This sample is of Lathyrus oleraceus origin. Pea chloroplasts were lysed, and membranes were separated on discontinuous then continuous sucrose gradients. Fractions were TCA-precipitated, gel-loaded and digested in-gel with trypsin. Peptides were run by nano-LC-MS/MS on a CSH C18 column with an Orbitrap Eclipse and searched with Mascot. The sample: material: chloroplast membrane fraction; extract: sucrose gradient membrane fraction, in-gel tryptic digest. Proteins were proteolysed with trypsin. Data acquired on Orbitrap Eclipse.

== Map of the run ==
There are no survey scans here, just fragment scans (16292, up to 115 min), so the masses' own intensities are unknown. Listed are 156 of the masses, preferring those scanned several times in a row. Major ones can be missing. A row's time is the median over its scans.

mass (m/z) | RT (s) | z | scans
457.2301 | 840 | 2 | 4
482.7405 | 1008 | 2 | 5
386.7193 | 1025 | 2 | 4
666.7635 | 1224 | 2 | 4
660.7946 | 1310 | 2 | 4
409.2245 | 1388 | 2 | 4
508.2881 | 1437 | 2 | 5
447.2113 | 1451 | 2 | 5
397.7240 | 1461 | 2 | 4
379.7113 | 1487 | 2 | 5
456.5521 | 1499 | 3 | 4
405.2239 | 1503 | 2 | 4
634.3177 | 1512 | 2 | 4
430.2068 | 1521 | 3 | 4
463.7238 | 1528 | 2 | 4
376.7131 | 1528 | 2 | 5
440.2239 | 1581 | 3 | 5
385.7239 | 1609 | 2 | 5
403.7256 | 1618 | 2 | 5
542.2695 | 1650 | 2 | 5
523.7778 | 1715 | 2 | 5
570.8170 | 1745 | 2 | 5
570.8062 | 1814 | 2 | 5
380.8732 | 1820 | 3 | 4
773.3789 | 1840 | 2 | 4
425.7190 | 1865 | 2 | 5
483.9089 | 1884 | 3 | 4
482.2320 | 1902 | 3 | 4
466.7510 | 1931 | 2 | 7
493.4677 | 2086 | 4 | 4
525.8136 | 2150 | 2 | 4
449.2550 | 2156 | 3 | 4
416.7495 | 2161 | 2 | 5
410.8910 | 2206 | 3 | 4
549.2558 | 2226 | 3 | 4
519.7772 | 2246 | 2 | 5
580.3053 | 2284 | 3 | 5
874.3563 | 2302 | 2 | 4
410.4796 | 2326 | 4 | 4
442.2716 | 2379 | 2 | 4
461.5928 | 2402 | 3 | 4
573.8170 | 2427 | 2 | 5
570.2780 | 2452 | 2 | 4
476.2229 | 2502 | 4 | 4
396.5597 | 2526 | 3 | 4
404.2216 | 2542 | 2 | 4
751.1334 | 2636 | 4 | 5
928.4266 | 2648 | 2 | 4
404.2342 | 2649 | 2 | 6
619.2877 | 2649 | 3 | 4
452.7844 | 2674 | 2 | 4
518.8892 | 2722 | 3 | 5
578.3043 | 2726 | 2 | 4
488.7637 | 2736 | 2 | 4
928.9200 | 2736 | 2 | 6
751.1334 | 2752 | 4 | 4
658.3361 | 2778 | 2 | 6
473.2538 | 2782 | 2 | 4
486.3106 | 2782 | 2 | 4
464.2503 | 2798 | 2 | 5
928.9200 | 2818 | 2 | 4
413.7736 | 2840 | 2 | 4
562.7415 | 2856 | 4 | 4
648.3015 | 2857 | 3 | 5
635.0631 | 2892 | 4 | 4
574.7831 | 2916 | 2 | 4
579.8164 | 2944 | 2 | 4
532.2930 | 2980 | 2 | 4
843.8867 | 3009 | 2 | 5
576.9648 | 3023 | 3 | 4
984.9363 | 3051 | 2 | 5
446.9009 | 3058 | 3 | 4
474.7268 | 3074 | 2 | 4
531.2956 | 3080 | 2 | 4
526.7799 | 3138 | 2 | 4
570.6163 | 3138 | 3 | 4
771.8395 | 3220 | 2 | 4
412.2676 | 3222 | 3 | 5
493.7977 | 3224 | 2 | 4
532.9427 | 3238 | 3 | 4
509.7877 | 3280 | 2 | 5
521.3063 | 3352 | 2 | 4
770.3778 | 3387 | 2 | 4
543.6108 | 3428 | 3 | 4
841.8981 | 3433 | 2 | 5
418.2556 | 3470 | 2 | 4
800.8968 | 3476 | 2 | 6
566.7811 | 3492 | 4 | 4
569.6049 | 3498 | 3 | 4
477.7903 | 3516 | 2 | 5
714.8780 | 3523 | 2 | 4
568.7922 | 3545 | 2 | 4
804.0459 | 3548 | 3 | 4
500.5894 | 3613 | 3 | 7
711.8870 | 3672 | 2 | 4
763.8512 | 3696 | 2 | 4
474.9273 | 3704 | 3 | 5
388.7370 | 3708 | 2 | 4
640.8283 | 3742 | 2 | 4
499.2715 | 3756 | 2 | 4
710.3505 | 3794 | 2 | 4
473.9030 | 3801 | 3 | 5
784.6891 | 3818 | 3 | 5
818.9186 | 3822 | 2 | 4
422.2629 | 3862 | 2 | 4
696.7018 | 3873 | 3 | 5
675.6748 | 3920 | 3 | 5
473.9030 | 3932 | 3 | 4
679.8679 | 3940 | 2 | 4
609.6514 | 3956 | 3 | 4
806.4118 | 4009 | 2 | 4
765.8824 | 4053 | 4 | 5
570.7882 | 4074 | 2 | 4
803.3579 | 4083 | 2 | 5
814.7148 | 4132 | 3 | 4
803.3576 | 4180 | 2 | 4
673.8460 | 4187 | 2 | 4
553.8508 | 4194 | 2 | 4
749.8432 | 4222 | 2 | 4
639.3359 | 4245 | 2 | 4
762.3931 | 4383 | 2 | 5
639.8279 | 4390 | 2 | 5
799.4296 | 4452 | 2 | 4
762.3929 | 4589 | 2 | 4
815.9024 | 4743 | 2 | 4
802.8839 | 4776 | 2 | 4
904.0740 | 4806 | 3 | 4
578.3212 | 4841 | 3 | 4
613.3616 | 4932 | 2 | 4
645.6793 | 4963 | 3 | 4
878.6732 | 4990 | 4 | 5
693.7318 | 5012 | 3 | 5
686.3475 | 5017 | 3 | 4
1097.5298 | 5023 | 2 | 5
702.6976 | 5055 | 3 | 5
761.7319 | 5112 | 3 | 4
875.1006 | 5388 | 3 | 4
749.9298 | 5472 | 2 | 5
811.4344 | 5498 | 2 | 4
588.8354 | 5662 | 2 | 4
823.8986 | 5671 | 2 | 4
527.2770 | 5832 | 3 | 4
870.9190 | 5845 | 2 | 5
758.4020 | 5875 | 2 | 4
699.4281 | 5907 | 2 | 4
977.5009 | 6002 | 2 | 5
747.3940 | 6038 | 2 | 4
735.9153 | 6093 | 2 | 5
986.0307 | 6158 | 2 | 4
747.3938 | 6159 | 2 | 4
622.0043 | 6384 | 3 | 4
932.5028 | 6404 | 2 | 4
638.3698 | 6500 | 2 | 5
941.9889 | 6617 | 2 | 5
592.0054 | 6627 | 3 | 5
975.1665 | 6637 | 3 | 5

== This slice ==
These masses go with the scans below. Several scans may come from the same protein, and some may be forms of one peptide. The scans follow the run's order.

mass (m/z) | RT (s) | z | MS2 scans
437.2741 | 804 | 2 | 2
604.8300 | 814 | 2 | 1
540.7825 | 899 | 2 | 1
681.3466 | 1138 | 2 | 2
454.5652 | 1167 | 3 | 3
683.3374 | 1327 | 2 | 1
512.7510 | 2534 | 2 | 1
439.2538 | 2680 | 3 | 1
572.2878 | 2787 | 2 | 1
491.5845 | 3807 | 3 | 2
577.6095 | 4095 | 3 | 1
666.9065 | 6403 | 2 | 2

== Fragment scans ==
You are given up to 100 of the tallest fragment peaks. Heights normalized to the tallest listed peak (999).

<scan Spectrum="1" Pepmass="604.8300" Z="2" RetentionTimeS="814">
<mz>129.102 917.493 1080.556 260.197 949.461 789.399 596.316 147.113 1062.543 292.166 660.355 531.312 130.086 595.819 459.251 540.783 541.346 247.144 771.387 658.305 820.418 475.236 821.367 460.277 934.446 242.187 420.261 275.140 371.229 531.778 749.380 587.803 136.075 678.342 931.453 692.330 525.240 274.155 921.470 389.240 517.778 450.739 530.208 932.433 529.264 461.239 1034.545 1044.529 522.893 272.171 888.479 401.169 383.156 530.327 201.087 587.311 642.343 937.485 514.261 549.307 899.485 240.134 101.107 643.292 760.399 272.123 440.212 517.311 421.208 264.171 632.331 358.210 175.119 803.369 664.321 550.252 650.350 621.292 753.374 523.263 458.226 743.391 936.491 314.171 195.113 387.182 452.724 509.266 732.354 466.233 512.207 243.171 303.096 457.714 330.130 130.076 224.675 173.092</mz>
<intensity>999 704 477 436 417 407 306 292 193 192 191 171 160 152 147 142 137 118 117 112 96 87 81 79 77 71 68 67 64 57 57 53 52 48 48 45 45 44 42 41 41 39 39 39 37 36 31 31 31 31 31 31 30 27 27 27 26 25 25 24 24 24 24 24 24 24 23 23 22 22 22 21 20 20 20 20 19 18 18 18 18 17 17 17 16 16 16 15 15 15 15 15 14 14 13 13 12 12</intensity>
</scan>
Hits: {"KYKEEAAELK": "99%"}
Source protein: transketolase (KIW84_066448, A0A9D4WI64)
Peak annotations: 129.102 -> y1-H2O, 917.493 -> y8, 1080.556 -> y9, 260.197 -> y2, 949.461 -> b8, 789.399 -> y7, 596.316 -> p-NH3²⁺, 147.113 -> y1, 1062.543 -> b9, 292.166 -> b2, 660.355 -> y6, 531.312 -> y5, 130.086 -> y1-NH3, 595.819 -> p-H2O²⁺, 459.251 -> y8²⁺, 540.783 -> y9²⁺, 771.387 -> y7-H2O, 820.418 -> b7, 475.236 -> b8²⁺, 460.277 -> y4, 242.187 -> y2-H2O, 420.261 -> b3, 275.140 -> b2-NH3, 371.229 -> y3-H2O, 531.778 -> b9²⁺, 749.380 -> b6, 136.075 -> Y immonium, 678.342 -> b5, 931.453 -> b8-H2O, 274.155 -> b2-H2O, 921.470 -> a8, 389.240 -> y3, 450.739 -> y8-NH3²⁺, 932.433 -> b8-NH3, 1034.545 -> a9, 1044.529 -> b9-H2O, 401.169 -> EEAA internal, 201.087 -> EA internal, 642.343 -> y6-H2O, 549.307 -> b4, 899.485 -> y8-H2O, 101.107 -> a1, 272.123 -> EAA internal, 421.208 -> YKE internal, 264.171 -> a2, 550.252 -> YKEE internal, 650.350 -> a5, 523.263 -> b9-NH3²⁺, 458.226 -> KEEA internal, 314.171 -> AEL internal, 732.354 -> b6-NH3, 466.233 -> b8-H2O²⁺, 243.171 -> y2-NH3, 330.130 -> EEA internal, 173.092 -> EA-CO internal

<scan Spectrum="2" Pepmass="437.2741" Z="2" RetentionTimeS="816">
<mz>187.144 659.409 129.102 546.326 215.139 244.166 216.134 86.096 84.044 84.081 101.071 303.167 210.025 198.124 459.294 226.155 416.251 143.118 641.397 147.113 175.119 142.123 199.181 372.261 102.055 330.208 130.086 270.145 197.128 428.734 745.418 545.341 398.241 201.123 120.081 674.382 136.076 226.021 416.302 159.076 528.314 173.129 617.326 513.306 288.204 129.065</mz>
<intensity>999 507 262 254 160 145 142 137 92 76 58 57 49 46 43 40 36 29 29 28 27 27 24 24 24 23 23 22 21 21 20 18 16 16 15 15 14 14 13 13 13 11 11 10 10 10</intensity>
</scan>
Hits: {"TIISSKPK": "99%"}
Source protein: 16 kDa subunit of oxygen evolving system of photosystem II (psbQ, Q7Y1T5)
Peak annotations: 187.144 -> a2, 659.409 -> y6, 129.102 -> y1-H2O, 546.326 -> y5, 215.139 -> b2, 244.166 -> y2, 216.134 -> SK internal, 86.096 -> L/I immonium, 84.081 -> K-NH3 immonium, 303.167 -> SSK internal, 198.124 -> SK-H2O internal, 459.294 -> y4, 226.155 -> y2-H2O, 416.251 -> ISSK internal, 641.397 -> y6-H2O, 147.113 -> y1, 372.261 -> y3, 330.208 -> y6²⁺, 130.086 -> y1-NH3, 197.128 -> b2-H2O, 201.123 -> IS internal, 528.314 -> y5-H2O, 173.129 -> IS-CO internal
Further peaks fit a co-eluting peptide: M(ox)TDAQAEELRK [z=3] - 416.302 -> y3, 545.341 -> y4, 674.382 -> y5, 745.418 -> y6

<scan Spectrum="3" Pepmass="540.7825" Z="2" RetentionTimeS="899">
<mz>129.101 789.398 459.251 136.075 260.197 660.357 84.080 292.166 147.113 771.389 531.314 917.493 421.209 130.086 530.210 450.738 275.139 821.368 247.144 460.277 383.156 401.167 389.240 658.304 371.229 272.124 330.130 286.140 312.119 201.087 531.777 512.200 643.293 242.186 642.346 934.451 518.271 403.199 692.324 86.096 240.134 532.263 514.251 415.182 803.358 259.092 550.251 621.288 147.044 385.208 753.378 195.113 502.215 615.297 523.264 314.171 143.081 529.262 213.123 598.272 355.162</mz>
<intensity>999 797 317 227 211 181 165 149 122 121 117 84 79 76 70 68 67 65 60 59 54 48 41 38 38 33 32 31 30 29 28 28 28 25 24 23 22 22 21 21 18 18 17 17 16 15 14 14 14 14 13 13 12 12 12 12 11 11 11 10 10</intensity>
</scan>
Compared with scan 1, the neutral mass is about 128.10 Da lighter. Shared peaks include scan 1's y2, y3, y4, y5, y6, y7, y8 and y8²⁺. Moved by the same mass: that scan's b3 to 292.166 (b2 here), b4 to 421.209 (b3 here), b5 to 550.251 (b4 here), b6 to 621.288 (b5 here), b7 to 692.324 (b6 here).
Hits: {"YKEEAAELK": "99%"}
Source protein: transketolase (KIW84_066448, A0A9D4WI64)
Peak annotations: 129.101 -> y1-H2O, 789.398 -> y7, 459.251 -> y8²⁺, 136.075 -> Y immonium, 260.197 -> y2, 660.357 -> y6, 84.080 -> K-NH3 immonium, 292.166 -> b2, 147.113 -> y1, 771.389 -> y7-H2O, 531.314 -> y5, 917.493 -> y8, 421.209 -> b3, 130.086 -> y1-NH3, 450.738 -> y8-NH3²⁺, 275.139 -> b2-NH3, 821.368 -> b7, 460.277 -> y4, 401.167 -> EEAA internal, 389.240 -> y3, 371.229 -> y3-H2O, 272.124 -> EAA internal, 330.130 -> EEA internal, 312.119 -> EEA-H2O internal, 201.087 -> EA internal, 531.777 -> p-H2O²⁺, 242.186 -> y2-H2O, 642.346 -> y6-H2O, 934.451 -> b8, 403.199 -> b3-H2O, 692.324 -> b6, 86.096 -> L/I immonium, 803.358 -> b7-H2O, 259.092 -> EE internal, 550.251 -> b4, 621.288 -> b5, 385.208 -> AAEL internal, 314.171 -> AEL internal, 143.081 -> AA internal

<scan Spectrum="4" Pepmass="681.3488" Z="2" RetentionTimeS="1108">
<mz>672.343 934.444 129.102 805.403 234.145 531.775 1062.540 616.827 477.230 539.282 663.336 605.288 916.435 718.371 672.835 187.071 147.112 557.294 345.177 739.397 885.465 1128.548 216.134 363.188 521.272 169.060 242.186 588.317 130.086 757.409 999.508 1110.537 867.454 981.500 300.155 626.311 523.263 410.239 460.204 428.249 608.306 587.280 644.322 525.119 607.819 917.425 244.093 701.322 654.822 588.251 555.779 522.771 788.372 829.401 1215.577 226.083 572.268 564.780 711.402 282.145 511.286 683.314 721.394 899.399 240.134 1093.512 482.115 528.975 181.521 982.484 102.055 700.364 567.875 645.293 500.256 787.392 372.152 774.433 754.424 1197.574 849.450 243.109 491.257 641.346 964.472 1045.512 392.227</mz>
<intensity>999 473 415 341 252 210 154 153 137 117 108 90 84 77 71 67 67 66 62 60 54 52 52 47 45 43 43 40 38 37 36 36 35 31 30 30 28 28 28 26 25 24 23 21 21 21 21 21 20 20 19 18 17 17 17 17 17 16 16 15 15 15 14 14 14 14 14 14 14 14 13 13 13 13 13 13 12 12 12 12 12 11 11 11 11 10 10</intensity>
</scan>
Hits: {"EGLKESLQNESK": "99%"}
Source protein: MAR-binding filament-like protein 1-1 (KIW84_074473, A0A9D4ZZZ5)
Peak annotations: 672.343 -> p-H2O²⁺, 934.444 -> y8, 129.102 -> y1-H2O, 805.403 -> y7, 234.145 -> y2, 531.775 -> y9²⁺, 1062.540 -> y9, 616.827 -> y11²⁺, 477.230 -> y4, 539.282 -> b5-H2O, 605.288 -> y5, 916.435 -> y8-H2O, 718.371 -> y6, 672.835 -> p-NH3²⁺, 187.071 -> b2, 147.112 -> y1, 557.294 -> b5, 345.177 -> y3-H2O, 739.397 -> b7-H2O, 885.465 -> b8, 1128.548 -> b10, 216.134 -> y2-H2O, 363.188 -> y3, 169.060 -> b2-H2O, 242.186 -> LK internal, 588.317 -> y10²⁺, 130.086 -> y1-NH3, 757.409 -> b7, 999.508 -> b9, 1110.537 -> b10-H2O, 867.454 -> b8-H2O, 981.500 -> b9-H2O, 300.155 -> b3, 626.311 -> b6-H2O, 523.263 -> y9-NH3²⁺, 410.239 -> b4-H2O, 460.204 -> y4-NH3, 428.249 -> b4, 587.280 -> y5-H2O, 644.322 -> b6, 607.819 -> y11-H2O²⁺, 917.425 -> y8-NH3, 244.093 -> NE internal, 555.779 -> b10-H2O²⁺, 522.771 -> y9-H2O²⁺, 788.372 -> y7-NH3, 1215.577 -> b11, 226.083 -> NE-H2O internal, 564.780 -> b10²⁺, 282.145 -> b3-H2O, 982.484 -> b9-NH3, 102.055 -> a1, 700.364 -> y6-H2O, 500.256 -> b9²⁺, 787.392 -> y7-H2O, 372.152 -> QNE internal, 1197.574 -> b11-H2O, 243.109 -> QN internal, 491.257 -> b9-H2O²⁺, 1045.512 -> y9-NH3

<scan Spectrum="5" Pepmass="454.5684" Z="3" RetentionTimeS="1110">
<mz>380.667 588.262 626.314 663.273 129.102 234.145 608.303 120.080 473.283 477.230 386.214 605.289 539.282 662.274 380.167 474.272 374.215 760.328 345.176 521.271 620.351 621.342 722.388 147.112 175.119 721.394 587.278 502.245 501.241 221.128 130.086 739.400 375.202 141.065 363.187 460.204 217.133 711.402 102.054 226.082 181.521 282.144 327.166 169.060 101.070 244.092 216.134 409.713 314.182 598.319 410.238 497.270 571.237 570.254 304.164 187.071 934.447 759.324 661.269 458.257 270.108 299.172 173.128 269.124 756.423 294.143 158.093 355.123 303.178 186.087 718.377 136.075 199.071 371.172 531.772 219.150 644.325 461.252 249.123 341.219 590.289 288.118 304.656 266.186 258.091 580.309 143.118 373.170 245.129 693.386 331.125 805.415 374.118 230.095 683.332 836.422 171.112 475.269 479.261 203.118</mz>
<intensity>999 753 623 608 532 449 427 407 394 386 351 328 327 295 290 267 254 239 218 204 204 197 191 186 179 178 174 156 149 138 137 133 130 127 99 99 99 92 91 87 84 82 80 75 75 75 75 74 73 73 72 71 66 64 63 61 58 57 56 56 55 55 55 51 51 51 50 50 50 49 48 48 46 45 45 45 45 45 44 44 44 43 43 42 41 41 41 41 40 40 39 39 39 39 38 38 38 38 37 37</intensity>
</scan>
Same neutral mass as scan 4, at another charge and at about the same time. Shared peaks include scan 4's y2, y3, y4, y5, y6, y7, y8 and y9²⁺.
Hits: {"EGLKESLQNESK": "99%"}
Source protein: MAR-binding filament-like protein 1-1 (KIW84_074473, A0A9D4ZZZ5)
Peak annotations: 588.262 -> y5-NH3, 626.314 -> b6-H2O, 129.102 -> y1-H2O, 234.145 -> y2, 608.303 -> b11²⁺, 477.230 -> y4, 605.289 -> y5, 539.282 -> b5-H2O, 345.176 -> y3-H2O, 147.112 -> y1, 587.278 -> y5-H2O, 130.086 -> y1-NH3, 739.400 -> b7-H2O, 363.187 -> y3, 460.204 -> y4-NH3, 102.054 -> a1, 282.144 -> b3-H2O, 169.060 -> b2-H2O, 101.070 -> Q immonium, 216.134 -> y2-H2O, 410.238 -> b4-H2O, 187.071 -> b2, 934.447 -> y8, 294.143 -> y5-H2O²⁺, 718.377 -> y6, 531.772 -> y9²⁺, 644.325 -> b6, 331.125 -> NES internal, 805.415 -> y7

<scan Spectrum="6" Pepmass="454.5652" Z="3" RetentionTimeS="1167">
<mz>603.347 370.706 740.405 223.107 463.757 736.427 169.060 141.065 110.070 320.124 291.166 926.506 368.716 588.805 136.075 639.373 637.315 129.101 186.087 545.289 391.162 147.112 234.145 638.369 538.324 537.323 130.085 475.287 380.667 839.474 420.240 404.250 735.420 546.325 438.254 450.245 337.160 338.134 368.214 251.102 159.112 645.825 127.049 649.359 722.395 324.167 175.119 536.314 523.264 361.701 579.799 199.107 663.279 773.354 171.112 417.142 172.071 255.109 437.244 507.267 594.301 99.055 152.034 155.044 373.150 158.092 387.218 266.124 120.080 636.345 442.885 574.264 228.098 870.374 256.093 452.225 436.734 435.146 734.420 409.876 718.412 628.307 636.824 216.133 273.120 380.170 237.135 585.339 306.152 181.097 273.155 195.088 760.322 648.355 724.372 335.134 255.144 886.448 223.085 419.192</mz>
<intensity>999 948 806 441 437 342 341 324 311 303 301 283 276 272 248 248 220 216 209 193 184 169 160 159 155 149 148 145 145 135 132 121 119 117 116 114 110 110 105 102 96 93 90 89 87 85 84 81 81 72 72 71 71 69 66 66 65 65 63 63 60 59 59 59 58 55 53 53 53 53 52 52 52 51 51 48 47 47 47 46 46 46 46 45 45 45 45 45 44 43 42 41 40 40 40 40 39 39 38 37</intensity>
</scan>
Hits: {"ANSYSVHGAALGSK": "99%"}
Source protein: transketolase (KIW84_066448, A0A9D4WI64)
Peak annotations: 603.347 -> y7, 370.706 -> y8²⁺, 740.405 -> y8, 223.107 -> SY-CO internal, 463.757 -> y10²⁺, 169.060 -> b2-NH3, 110.070 -> H immonium, 320.124 -> SYS-H2O internal, 291.166 -> y3, 926.506 -> y10, 588.805 -> y12²⁺, 136.075 -> Y immonium, 637.315 -> y13-NH3²⁺, 129.101 -> y1-H2O, 186.087 -> b2, 545.289 -> y11²⁺, 147.112 -> y1, 234.145 -> y2, 130.085 -> y1-NH3, 475.287 -> y5, 839.474 -> y9, 420.240 -> y9²⁺, 404.250 -> y4, 546.325 -> y6, 337.160 -> HGAA internal, 338.134 -> SYS internal, 251.102 -> SY internal, 645.825 -> y13²⁺, 722.395 -> y8-H2O, 324.167 -> SVH internal, 361.701 -> y8-H2O²⁺, 579.799 -> y12-H2O²⁺, 171.112 -> LG internal, 255.109 -> b3-H2O, 158.092 -> a2, 266.124 -> HGA internal, 870.374 -> b9-NH3, 256.093 -> b3-NH3, 636.824 -> y13-H2O²⁺, 216.133 -> y2-H2O, 273.120 -> b3, 237.135 -> VH internal, 585.339 -> y7-H2O, 273.155 -> y3-H2O, 195.088 -> HG internal

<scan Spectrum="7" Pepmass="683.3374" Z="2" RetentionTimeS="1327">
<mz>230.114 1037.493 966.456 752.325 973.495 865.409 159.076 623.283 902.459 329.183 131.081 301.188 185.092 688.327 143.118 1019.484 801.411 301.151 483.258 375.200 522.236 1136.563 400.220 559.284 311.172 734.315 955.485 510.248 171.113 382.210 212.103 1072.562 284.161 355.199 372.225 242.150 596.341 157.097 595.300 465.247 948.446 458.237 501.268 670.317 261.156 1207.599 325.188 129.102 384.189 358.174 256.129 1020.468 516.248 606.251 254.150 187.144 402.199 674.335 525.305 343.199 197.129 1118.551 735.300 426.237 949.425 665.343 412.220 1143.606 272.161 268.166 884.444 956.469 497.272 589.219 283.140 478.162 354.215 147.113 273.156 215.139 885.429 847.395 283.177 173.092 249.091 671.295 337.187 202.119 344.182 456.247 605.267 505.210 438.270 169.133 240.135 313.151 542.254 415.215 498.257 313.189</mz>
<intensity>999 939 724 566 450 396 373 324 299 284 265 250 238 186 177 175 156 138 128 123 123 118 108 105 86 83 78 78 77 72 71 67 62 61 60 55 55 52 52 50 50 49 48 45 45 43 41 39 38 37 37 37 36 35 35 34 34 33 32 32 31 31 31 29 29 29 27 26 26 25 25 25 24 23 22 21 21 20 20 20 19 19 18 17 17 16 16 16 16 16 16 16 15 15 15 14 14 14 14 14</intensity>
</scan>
Hits: {"SAAVATIETM(ox)NNK": "99%"}
Source protein: MAR-binding filament-like protein 1-1 (KIW84_074473, A0A9D4ZZZ5)
Peak annotations: 230.114 -> b3, 1037.493 -> y9, 966.456 -> y8, 752.325 -> y6, 973.495 -> y9-CH4SO, 865.409 -> y7, 159.076 -> b2, 623.283 -> y5, 902.459 -> y8-CH4SO, 329.183 -> b4, 131.081 -> a2, 301.188 -> a4, 688.327 -> y6-CH4SO, 143.118 -> AV-CO internal, 1019.484 -> y9-H2O, 801.411 -> y7-CH4SO, 483.258 -> b6-H2O, 375.200 -> y3, 522.236 -> y4, 1136.563 -> y10, 400.220 -> b5, 559.284 -> y5-CH4SO, 311.172 -> b4-H2O, 734.315 -> y6-H2O, 510.248 -> y9-H2O²⁺, 171.113 -> AV internal, 382.210 -> b5-H2O, 212.103 -> b3-H2O, 1072.562 -> y10-CH4SO, 372.225 -> a5, 242.150 -> AAV internal, 596.341 -> b7-H2O, 595.300 -> y11-H2O²⁺, 948.446 -> y8-H2O, 458.237 -> y4-CH4SO, 501.268 -> b6, 261.156 -> y2, 1207.599 -> y11, 129.102 -> y1-H2O, 358.174 -> y3-NH3, 1020.468 -> y9-NH3, 606.251 -> y5-NH3, 254.150 -> VAT-H2O internal, 187.144 -> TI-CO internal, 674.335 -> p-H2O²⁺, 343.199 -> AVAT internal, 197.129 -> TI-H2O internal, 1118.551 -> y10-H2O, 735.300 -> y6-NH3, 949.425 -> y8-NH3, 1143.606 -> y11-CH4SO, 272.161 -> VAT internal, 147.113 -> y1, 215.139 -> TI internal, 847.395 -> y7-H2O, 173.092 -> AT internal, 249.091 -> TM(ox) internal, 202.119 -> a3, 344.182 -> TIE internal, 605.267 -> y5-H2O, 505.210 -> y4-NH3, 313.189 -> AAVA internal

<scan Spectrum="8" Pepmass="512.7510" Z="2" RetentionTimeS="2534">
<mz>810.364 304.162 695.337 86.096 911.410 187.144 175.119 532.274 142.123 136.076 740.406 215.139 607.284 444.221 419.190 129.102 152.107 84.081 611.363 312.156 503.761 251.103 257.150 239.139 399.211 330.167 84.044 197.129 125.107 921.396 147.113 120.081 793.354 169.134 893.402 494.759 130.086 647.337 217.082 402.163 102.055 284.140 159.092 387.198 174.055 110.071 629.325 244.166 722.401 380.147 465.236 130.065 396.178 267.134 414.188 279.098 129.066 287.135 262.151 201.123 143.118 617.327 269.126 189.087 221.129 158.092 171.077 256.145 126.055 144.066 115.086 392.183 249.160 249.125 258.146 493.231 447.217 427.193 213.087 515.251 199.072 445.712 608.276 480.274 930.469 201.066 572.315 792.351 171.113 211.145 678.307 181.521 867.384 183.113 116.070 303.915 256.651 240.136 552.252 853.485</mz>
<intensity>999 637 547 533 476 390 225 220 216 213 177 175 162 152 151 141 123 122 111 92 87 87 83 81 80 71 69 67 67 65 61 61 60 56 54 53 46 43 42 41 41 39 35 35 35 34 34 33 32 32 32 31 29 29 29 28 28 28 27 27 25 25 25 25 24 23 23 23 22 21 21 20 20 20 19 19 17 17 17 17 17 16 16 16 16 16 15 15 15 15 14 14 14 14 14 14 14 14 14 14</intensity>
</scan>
Hits: {"LTDYLDER": "99%"}
Source protein: Uncharacterized protein (KIW84_034254, A0A9D5AZ53)
Peak annotations: 810.364 -> y6, 304.162 -> y2, 695.337 -> y5, 86.096 -> L/I immonium, 911.410 -> y7, 187.144 -> a2, 175.119 -> y1, 532.274 -> y4, 136.076 -> Y immonium, 215.139 -> b2, 419.190 -> y3, 312.156 -> b3-H2O, 251.103 -> DY-CO internal, 330.167 -> b3, 84.044 -> E-H2O immonium, 197.129 -> b2-H2O, 893.402 -> y7-H2O, 217.082 -> TD internal, 402.163 -> y3-NH3, 102.055 -> E immonium, 380.147 -> TDY internal, 465.236 -> a4, 279.098 -> DY internal, 287.135 -> y2-NH3, 189.087 -> TD-CO internal, 158.092 -> y1-NH3, 392.183 -> DYL internal, 493.231 -> b4, 515.251 -> y4-NH3, 199.072 -> TD-H2O internal, 792.351 -> y6-H2O, 678.307 -> y5-NH3

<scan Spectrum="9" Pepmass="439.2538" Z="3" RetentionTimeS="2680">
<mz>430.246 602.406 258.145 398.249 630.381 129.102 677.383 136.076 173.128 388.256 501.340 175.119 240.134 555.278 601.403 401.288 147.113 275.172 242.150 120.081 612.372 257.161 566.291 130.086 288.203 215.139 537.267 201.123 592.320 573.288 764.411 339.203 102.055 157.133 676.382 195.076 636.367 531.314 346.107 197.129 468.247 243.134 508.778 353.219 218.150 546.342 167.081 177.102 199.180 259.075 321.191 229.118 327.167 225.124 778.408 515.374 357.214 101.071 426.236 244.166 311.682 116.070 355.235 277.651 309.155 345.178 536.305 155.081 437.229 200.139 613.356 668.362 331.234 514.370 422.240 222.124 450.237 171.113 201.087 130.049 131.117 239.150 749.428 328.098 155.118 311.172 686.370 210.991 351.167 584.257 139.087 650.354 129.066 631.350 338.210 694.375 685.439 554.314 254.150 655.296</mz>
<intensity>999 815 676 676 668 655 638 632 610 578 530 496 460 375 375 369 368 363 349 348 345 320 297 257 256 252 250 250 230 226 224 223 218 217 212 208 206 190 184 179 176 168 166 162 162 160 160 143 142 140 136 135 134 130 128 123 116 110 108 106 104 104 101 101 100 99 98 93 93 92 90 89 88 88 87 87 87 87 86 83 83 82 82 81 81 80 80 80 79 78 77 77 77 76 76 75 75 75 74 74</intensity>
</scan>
Hits: {"EKVESIEILQK": "99%"}
Source protein: MAR-binding filament-like protein 1-1 (KIW84_074473, A0A9D4ZZZ5)
Peak annotations: 258.145 -> b2, 630.381 -> y5, 129.102 -> y1-H2O, 388.256 -> y3, 501.340 -> y4, 240.134 -> b2-H2O, 555.278 -> b5-H2O, 147.113 -> y1, 275.172 -> y2, 612.372 -> y5-H2O, 257.161 -> y2-H2O, 130.086 -> y1-NH3, 573.288 -> b5, 339.203 -> b3-H2O, 102.055 -> a1, 468.247 -> b4-H2O, 357.214 -> b3, 101.071 -> Q immonium, 355.235 -> ILQ internal, 613.356 -> y5-NH3, 668.362 -> b6-H2O, 686.370 -> b6

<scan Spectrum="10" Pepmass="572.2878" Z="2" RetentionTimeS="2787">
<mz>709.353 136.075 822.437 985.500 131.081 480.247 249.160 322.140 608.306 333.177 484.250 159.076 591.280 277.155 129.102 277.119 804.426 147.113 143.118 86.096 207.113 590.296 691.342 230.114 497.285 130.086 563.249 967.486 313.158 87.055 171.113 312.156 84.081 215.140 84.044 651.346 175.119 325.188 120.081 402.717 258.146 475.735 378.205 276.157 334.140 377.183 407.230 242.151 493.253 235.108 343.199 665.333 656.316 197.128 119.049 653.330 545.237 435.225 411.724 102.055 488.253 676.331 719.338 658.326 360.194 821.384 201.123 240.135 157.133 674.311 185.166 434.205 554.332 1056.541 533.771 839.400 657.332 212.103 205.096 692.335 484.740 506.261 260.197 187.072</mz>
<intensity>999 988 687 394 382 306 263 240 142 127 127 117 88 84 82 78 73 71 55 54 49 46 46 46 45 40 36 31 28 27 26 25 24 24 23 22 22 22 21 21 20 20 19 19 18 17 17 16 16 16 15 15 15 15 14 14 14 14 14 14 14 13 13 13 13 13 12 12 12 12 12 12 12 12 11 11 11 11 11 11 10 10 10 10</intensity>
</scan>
Hits: {"SAYLTQFGEK": "99%"}
Source protein: Uncharacterized protein (KIW84_034254, A0A9D5AZ53)
Peak annotations: 709.353 -> y6, 136.075 -> Y immonium, 822.437 -> y7, 985.500 -> y8, 131.081 -> a2, 480.247 -> y4, 249.160 -> YL-CO internal, 322.140 -> b3, 608.306 -> y5, 333.177 -> y3, 484.250 -> y8-H2O²⁺, 159.076 -> b2, 591.280 -> y5-NH3, 277.155 -> YL internal, 129.102 -> y1-H2O, 804.426 -> y7-H2O, 147.113 -> y1, 86.096 -> L/I immonium, 207.113 -> AY-CO internal, 590.296 -> y5-H2O, 691.342 -> y6-H2O, 230.114 -> TQ internal, 130.086 -> y1-NH3, 967.486 -> y8-H2O, 84.081 -> K-NH3 immonium, 215.140 -> LT internal, 84.044 -> E-H2O immonium, 325.188 -> LTQ-H2O internal, 120.081 -> F immonium, 402.717 -> y7-H2O²⁺, 258.146 -> y2-H2O, 378.205 -> YLT internal, 276.157 -> y2, 334.140 -> FGE internal, 377.183 -> TQF internal, 407.230 -> a4, 493.253 -> y8²⁺, 235.108 -> AY internal, 343.199 -> LTQ internal, 197.128 -> LT-H2O internal, 435.225 -> b4, 411.724 -> y7²⁺, 102.055 -> E immonium, 360.194 -> YLT-H2O internal, 434.205 -> TQFG internal, 1056.541 -> y9, 212.103 -> TQ-H2O internal, 205.096 -> FG internal, 484.740 -> y8-NH3²⁺, 506.261 -> YLTQ internal, 187.072 -> GE internal

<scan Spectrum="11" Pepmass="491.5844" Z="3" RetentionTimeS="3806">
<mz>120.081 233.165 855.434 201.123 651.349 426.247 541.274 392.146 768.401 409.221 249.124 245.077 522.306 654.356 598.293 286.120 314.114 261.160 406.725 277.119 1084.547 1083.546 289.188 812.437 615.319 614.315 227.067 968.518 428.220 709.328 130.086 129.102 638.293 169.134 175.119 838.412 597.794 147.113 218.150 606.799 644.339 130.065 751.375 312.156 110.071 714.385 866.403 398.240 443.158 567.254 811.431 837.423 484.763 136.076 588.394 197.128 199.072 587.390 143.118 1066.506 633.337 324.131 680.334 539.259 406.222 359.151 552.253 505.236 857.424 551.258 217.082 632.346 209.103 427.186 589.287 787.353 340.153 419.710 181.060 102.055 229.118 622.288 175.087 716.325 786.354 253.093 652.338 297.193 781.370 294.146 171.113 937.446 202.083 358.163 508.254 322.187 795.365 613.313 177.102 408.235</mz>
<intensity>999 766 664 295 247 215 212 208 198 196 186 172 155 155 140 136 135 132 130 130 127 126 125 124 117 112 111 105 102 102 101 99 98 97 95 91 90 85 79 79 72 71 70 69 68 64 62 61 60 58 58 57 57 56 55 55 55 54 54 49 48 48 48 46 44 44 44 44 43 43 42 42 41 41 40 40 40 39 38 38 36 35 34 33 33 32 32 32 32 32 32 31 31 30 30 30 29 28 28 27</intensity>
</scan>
Hits: {"LFQ(deam)DISNLDHAAK": "98%"}
Source protein: 16 kDa subunit of oxygen evolving system of photosystem II (psbQ, Q7Y1T5)
Peak annotations: 120.081 -> F immonium, 233.165 -> a2, 855.434 -> y8, 201.123 -> y2-NH3, 426.247 -> y4, 541.274 -> y5, 392.146 -> FQ(deam)D internal, 768.401 -> y7, 409.221 -> y4-NH3, 249.124 -> FQ(deam)-CO internal, 245.077 -> Q(deam)D internal, 654.356 -> y6, 261.160 -> b2, 277.119 -> FQ(deam) internal, 1084.547 -> y10 isotope, 1083.546 -> y10, 289.188 -> y3, 968.518 -> y9, 428.220 -> y8²⁺, 130.086 -> y1-NH3, 129.102 -> y1-H2O, 838.412 -> y8-NH3, 597.794 -> y11-H2O²⁺, 147.113 -> y1, 218.150 -> y2, 606.799 -> y11²⁺, 751.375 -> y7-NH3, 110.071 -> H immonium, 837.423 -> y8-H2O, 484.763 -> y9²⁺, 324.131 -> DHA internal, 680.334 -> y12²⁺, 505.236 -> b4, 217.082 -> Q(deam)D-CO internal, 209.103 -> HA internal, 419.710 -> y8-NH3²⁺, 229.118 -> DI internal, 253.093 -> DH internal, 202.083 -> SN internal, 358.163 -> Q(deam)DI internal, 408.235 -> y4-H2O

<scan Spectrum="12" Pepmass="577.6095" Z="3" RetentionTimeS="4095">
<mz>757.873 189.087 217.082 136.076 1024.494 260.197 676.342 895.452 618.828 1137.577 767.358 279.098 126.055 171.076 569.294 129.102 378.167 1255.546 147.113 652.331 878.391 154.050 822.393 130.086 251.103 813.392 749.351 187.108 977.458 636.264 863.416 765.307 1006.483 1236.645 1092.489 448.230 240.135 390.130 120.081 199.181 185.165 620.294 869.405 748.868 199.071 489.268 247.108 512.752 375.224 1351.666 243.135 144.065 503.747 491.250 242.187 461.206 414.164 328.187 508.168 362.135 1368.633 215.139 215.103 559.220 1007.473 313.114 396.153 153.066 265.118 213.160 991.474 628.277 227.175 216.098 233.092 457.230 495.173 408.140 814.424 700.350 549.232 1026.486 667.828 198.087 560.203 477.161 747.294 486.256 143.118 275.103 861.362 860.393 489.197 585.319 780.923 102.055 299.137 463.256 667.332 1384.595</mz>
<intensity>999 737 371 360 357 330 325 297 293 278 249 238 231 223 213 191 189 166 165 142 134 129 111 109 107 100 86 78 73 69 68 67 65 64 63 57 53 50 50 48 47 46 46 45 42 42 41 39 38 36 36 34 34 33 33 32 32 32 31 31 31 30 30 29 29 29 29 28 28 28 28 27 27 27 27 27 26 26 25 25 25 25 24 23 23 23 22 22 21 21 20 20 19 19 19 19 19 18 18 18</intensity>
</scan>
Hits: {"SEYDVLEKDYNDLK": "99%"}
Source protein: MAR-binding filament-like protein 1-1 (KIW84_074473, A0A9D4ZZZ5)
Peak annotations: 757.873 -> y12²⁺, 189.087 -> a2, 217.082 -> b2, 136.076 -> Y immonium, 1024.494 -> y8, 260.197 -> y2, 676.342 -> y11²⁺, 895.452 -> y7, 618.828 -> y10²⁺, 1137.577 -> y9, 767.358 -> y6, 279.098 -> YD internal, 569.294 -> y9²⁺, 129.102 -> y1-H2O, 378.167 -> YDV internal, 147.113 -> y1, 652.331 -> y5, 822.393 -> y13²⁺, 130.086 -> y1-NH3, 251.103 -> YD-CO internal, 813.392 -> y13-H2O²⁺, 749.351 -> y6-H2O, 187.108 -> DV-CO internal, 1006.483 -> y8-H2O, 1236.645 -> y10, 448.230 -> y7²⁺, 390.130 -> EYD-H2O internal, 185.165 -> VL-CO internal, 748.868 -> y12-H2O²⁺, 199.071 -> b2-H2O, 489.268 -> y4, 512.752 -> y8²⁺, 375.224 -> y3, 1351.666 -> y11, 243.135 -> LE internal, 503.747 -> y8-H2O²⁺, 491.250 -> YDVL internal, 242.187 -> y2-H2O, 328.187 -> DVL internal, 508.168 -> DYND internal, 362.135 -> b3-H2O, 215.139 -> LE-CO internal, 215.103 -> DV internal, 1007.473 -> y8-NH3, 213.160 -> VL internal, 457.230 -> DVLE internal, 495.173 -> b4, 408.140 -> EYD internal, 667.828 -> y11-NH3²⁺, 477.161 -> b4-H2O, 486.256 -> LEKD internal, 102.055 -> E immonium, 667.332 -> y11-H2O²⁺

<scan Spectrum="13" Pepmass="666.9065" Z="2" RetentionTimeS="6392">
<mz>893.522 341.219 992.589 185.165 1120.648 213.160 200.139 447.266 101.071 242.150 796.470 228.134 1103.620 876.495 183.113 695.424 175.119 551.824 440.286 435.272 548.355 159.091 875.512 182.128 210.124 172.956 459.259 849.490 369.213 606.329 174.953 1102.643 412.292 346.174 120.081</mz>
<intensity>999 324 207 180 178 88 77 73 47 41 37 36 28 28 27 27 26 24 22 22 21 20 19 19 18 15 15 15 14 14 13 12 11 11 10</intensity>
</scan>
Hits: {"VIQVPTFLFIR": "99%"}
Source protein: Variant 2 (KIW84_060030, A0A9D5A259)
Peak annotations: 893.522 -> y7, 341.219 -> b3, 992.589 -> y8, 185.165 -> a2, 1120.648 -> y9, 213.160 -> b2, 200.139 -> QV-CO internal, 447.266 -> y7²⁺, 101.071 -> Q immonium, 242.150 -> IQ internal, 796.470 -> y6, 228.134 -> QV internal, 1103.620 -> y9-NH3, 876.495 -> y7-NH3, 695.424 -> y5, 175.119 -> y1, 551.824 -> y9-H2O²⁺, 440.286 -> b4, 435.272 -> y3, 548.355 -> y4, 875.512 -> y7-H2O, 459.259 -> PTFL internal, 606.329 -> PTFLF internal, 1102.643 -> y9-H2O, 412.292 -> a4, 346.174 -> PTF internal, 120.081 -> F immonium

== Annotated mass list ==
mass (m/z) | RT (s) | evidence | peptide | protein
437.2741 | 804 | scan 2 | TIISSKPK | psbQ
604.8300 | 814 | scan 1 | KYKEEAAELK | transketolase (A0A9D4WI64)
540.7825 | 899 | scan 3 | YKEEAAELK | transketolase (A0A9D4WI64)
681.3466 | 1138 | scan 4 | EGLKESLQNESK | MAR-binding filament-like protein 1-1 (A0A9D4ZZZ5)
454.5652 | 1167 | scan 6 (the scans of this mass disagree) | ANSYSVHGAALGSK | transketolase (A0A9D4WI64)
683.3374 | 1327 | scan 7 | SAAVATIETM(ox)NNK | MAR-binding filament-like protein 1-1 (A0A9D4ZZZ5)
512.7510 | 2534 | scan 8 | LTDYLDER | Uncharacterized protein (A0A9D5AZ53)
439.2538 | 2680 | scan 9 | EKVESIEILQK | MAR-binding filament-like protein 1-1 (A0A9D4ZZZ5)
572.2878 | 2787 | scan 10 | SAYLTQFGEK | Uncharacterized protein (A0A9D5AZ53)
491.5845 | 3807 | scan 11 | LFQ(deam)DISNLDHAAK | psbQ
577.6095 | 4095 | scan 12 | SEYDVLEKDYNDLK | MAR-binding filament-like protein 1-1 (A0A9D4ZZZ5)
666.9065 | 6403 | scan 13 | VIQVPTFLFIR | Variant 2 (A0A9D5A259)

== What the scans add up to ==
- Scans 1, 3 and 6: 3 peptides of transketolase (KIW84_066448, A0A9D4WI64). These scans cover residues 329-342 and 392-401 of its 739 residues.
- Scans 2 and 11: 2 peptides of 16 kDa subunit of oxygen evolving system of photosystem II (psbQ, Q7Y1T5). These scans cover residues 176-183 and 196-208 of its 234 residues.
- Scans 4, 5, 7, 9 and 12: 4 peptides of MAR-binding filament-like protein 1-1 (KIW84_074473, A0A9D4ZZZ5). These scans cover residues 248-260, 355-365, 456-469 and 519-530 of its 829 residues.
- Scans 8 and 10: 2 peptides of Uncharacterized protein (KIW84_034254, A0A9D5AZ53). These scans cover residues 67-84 of its 224 residues.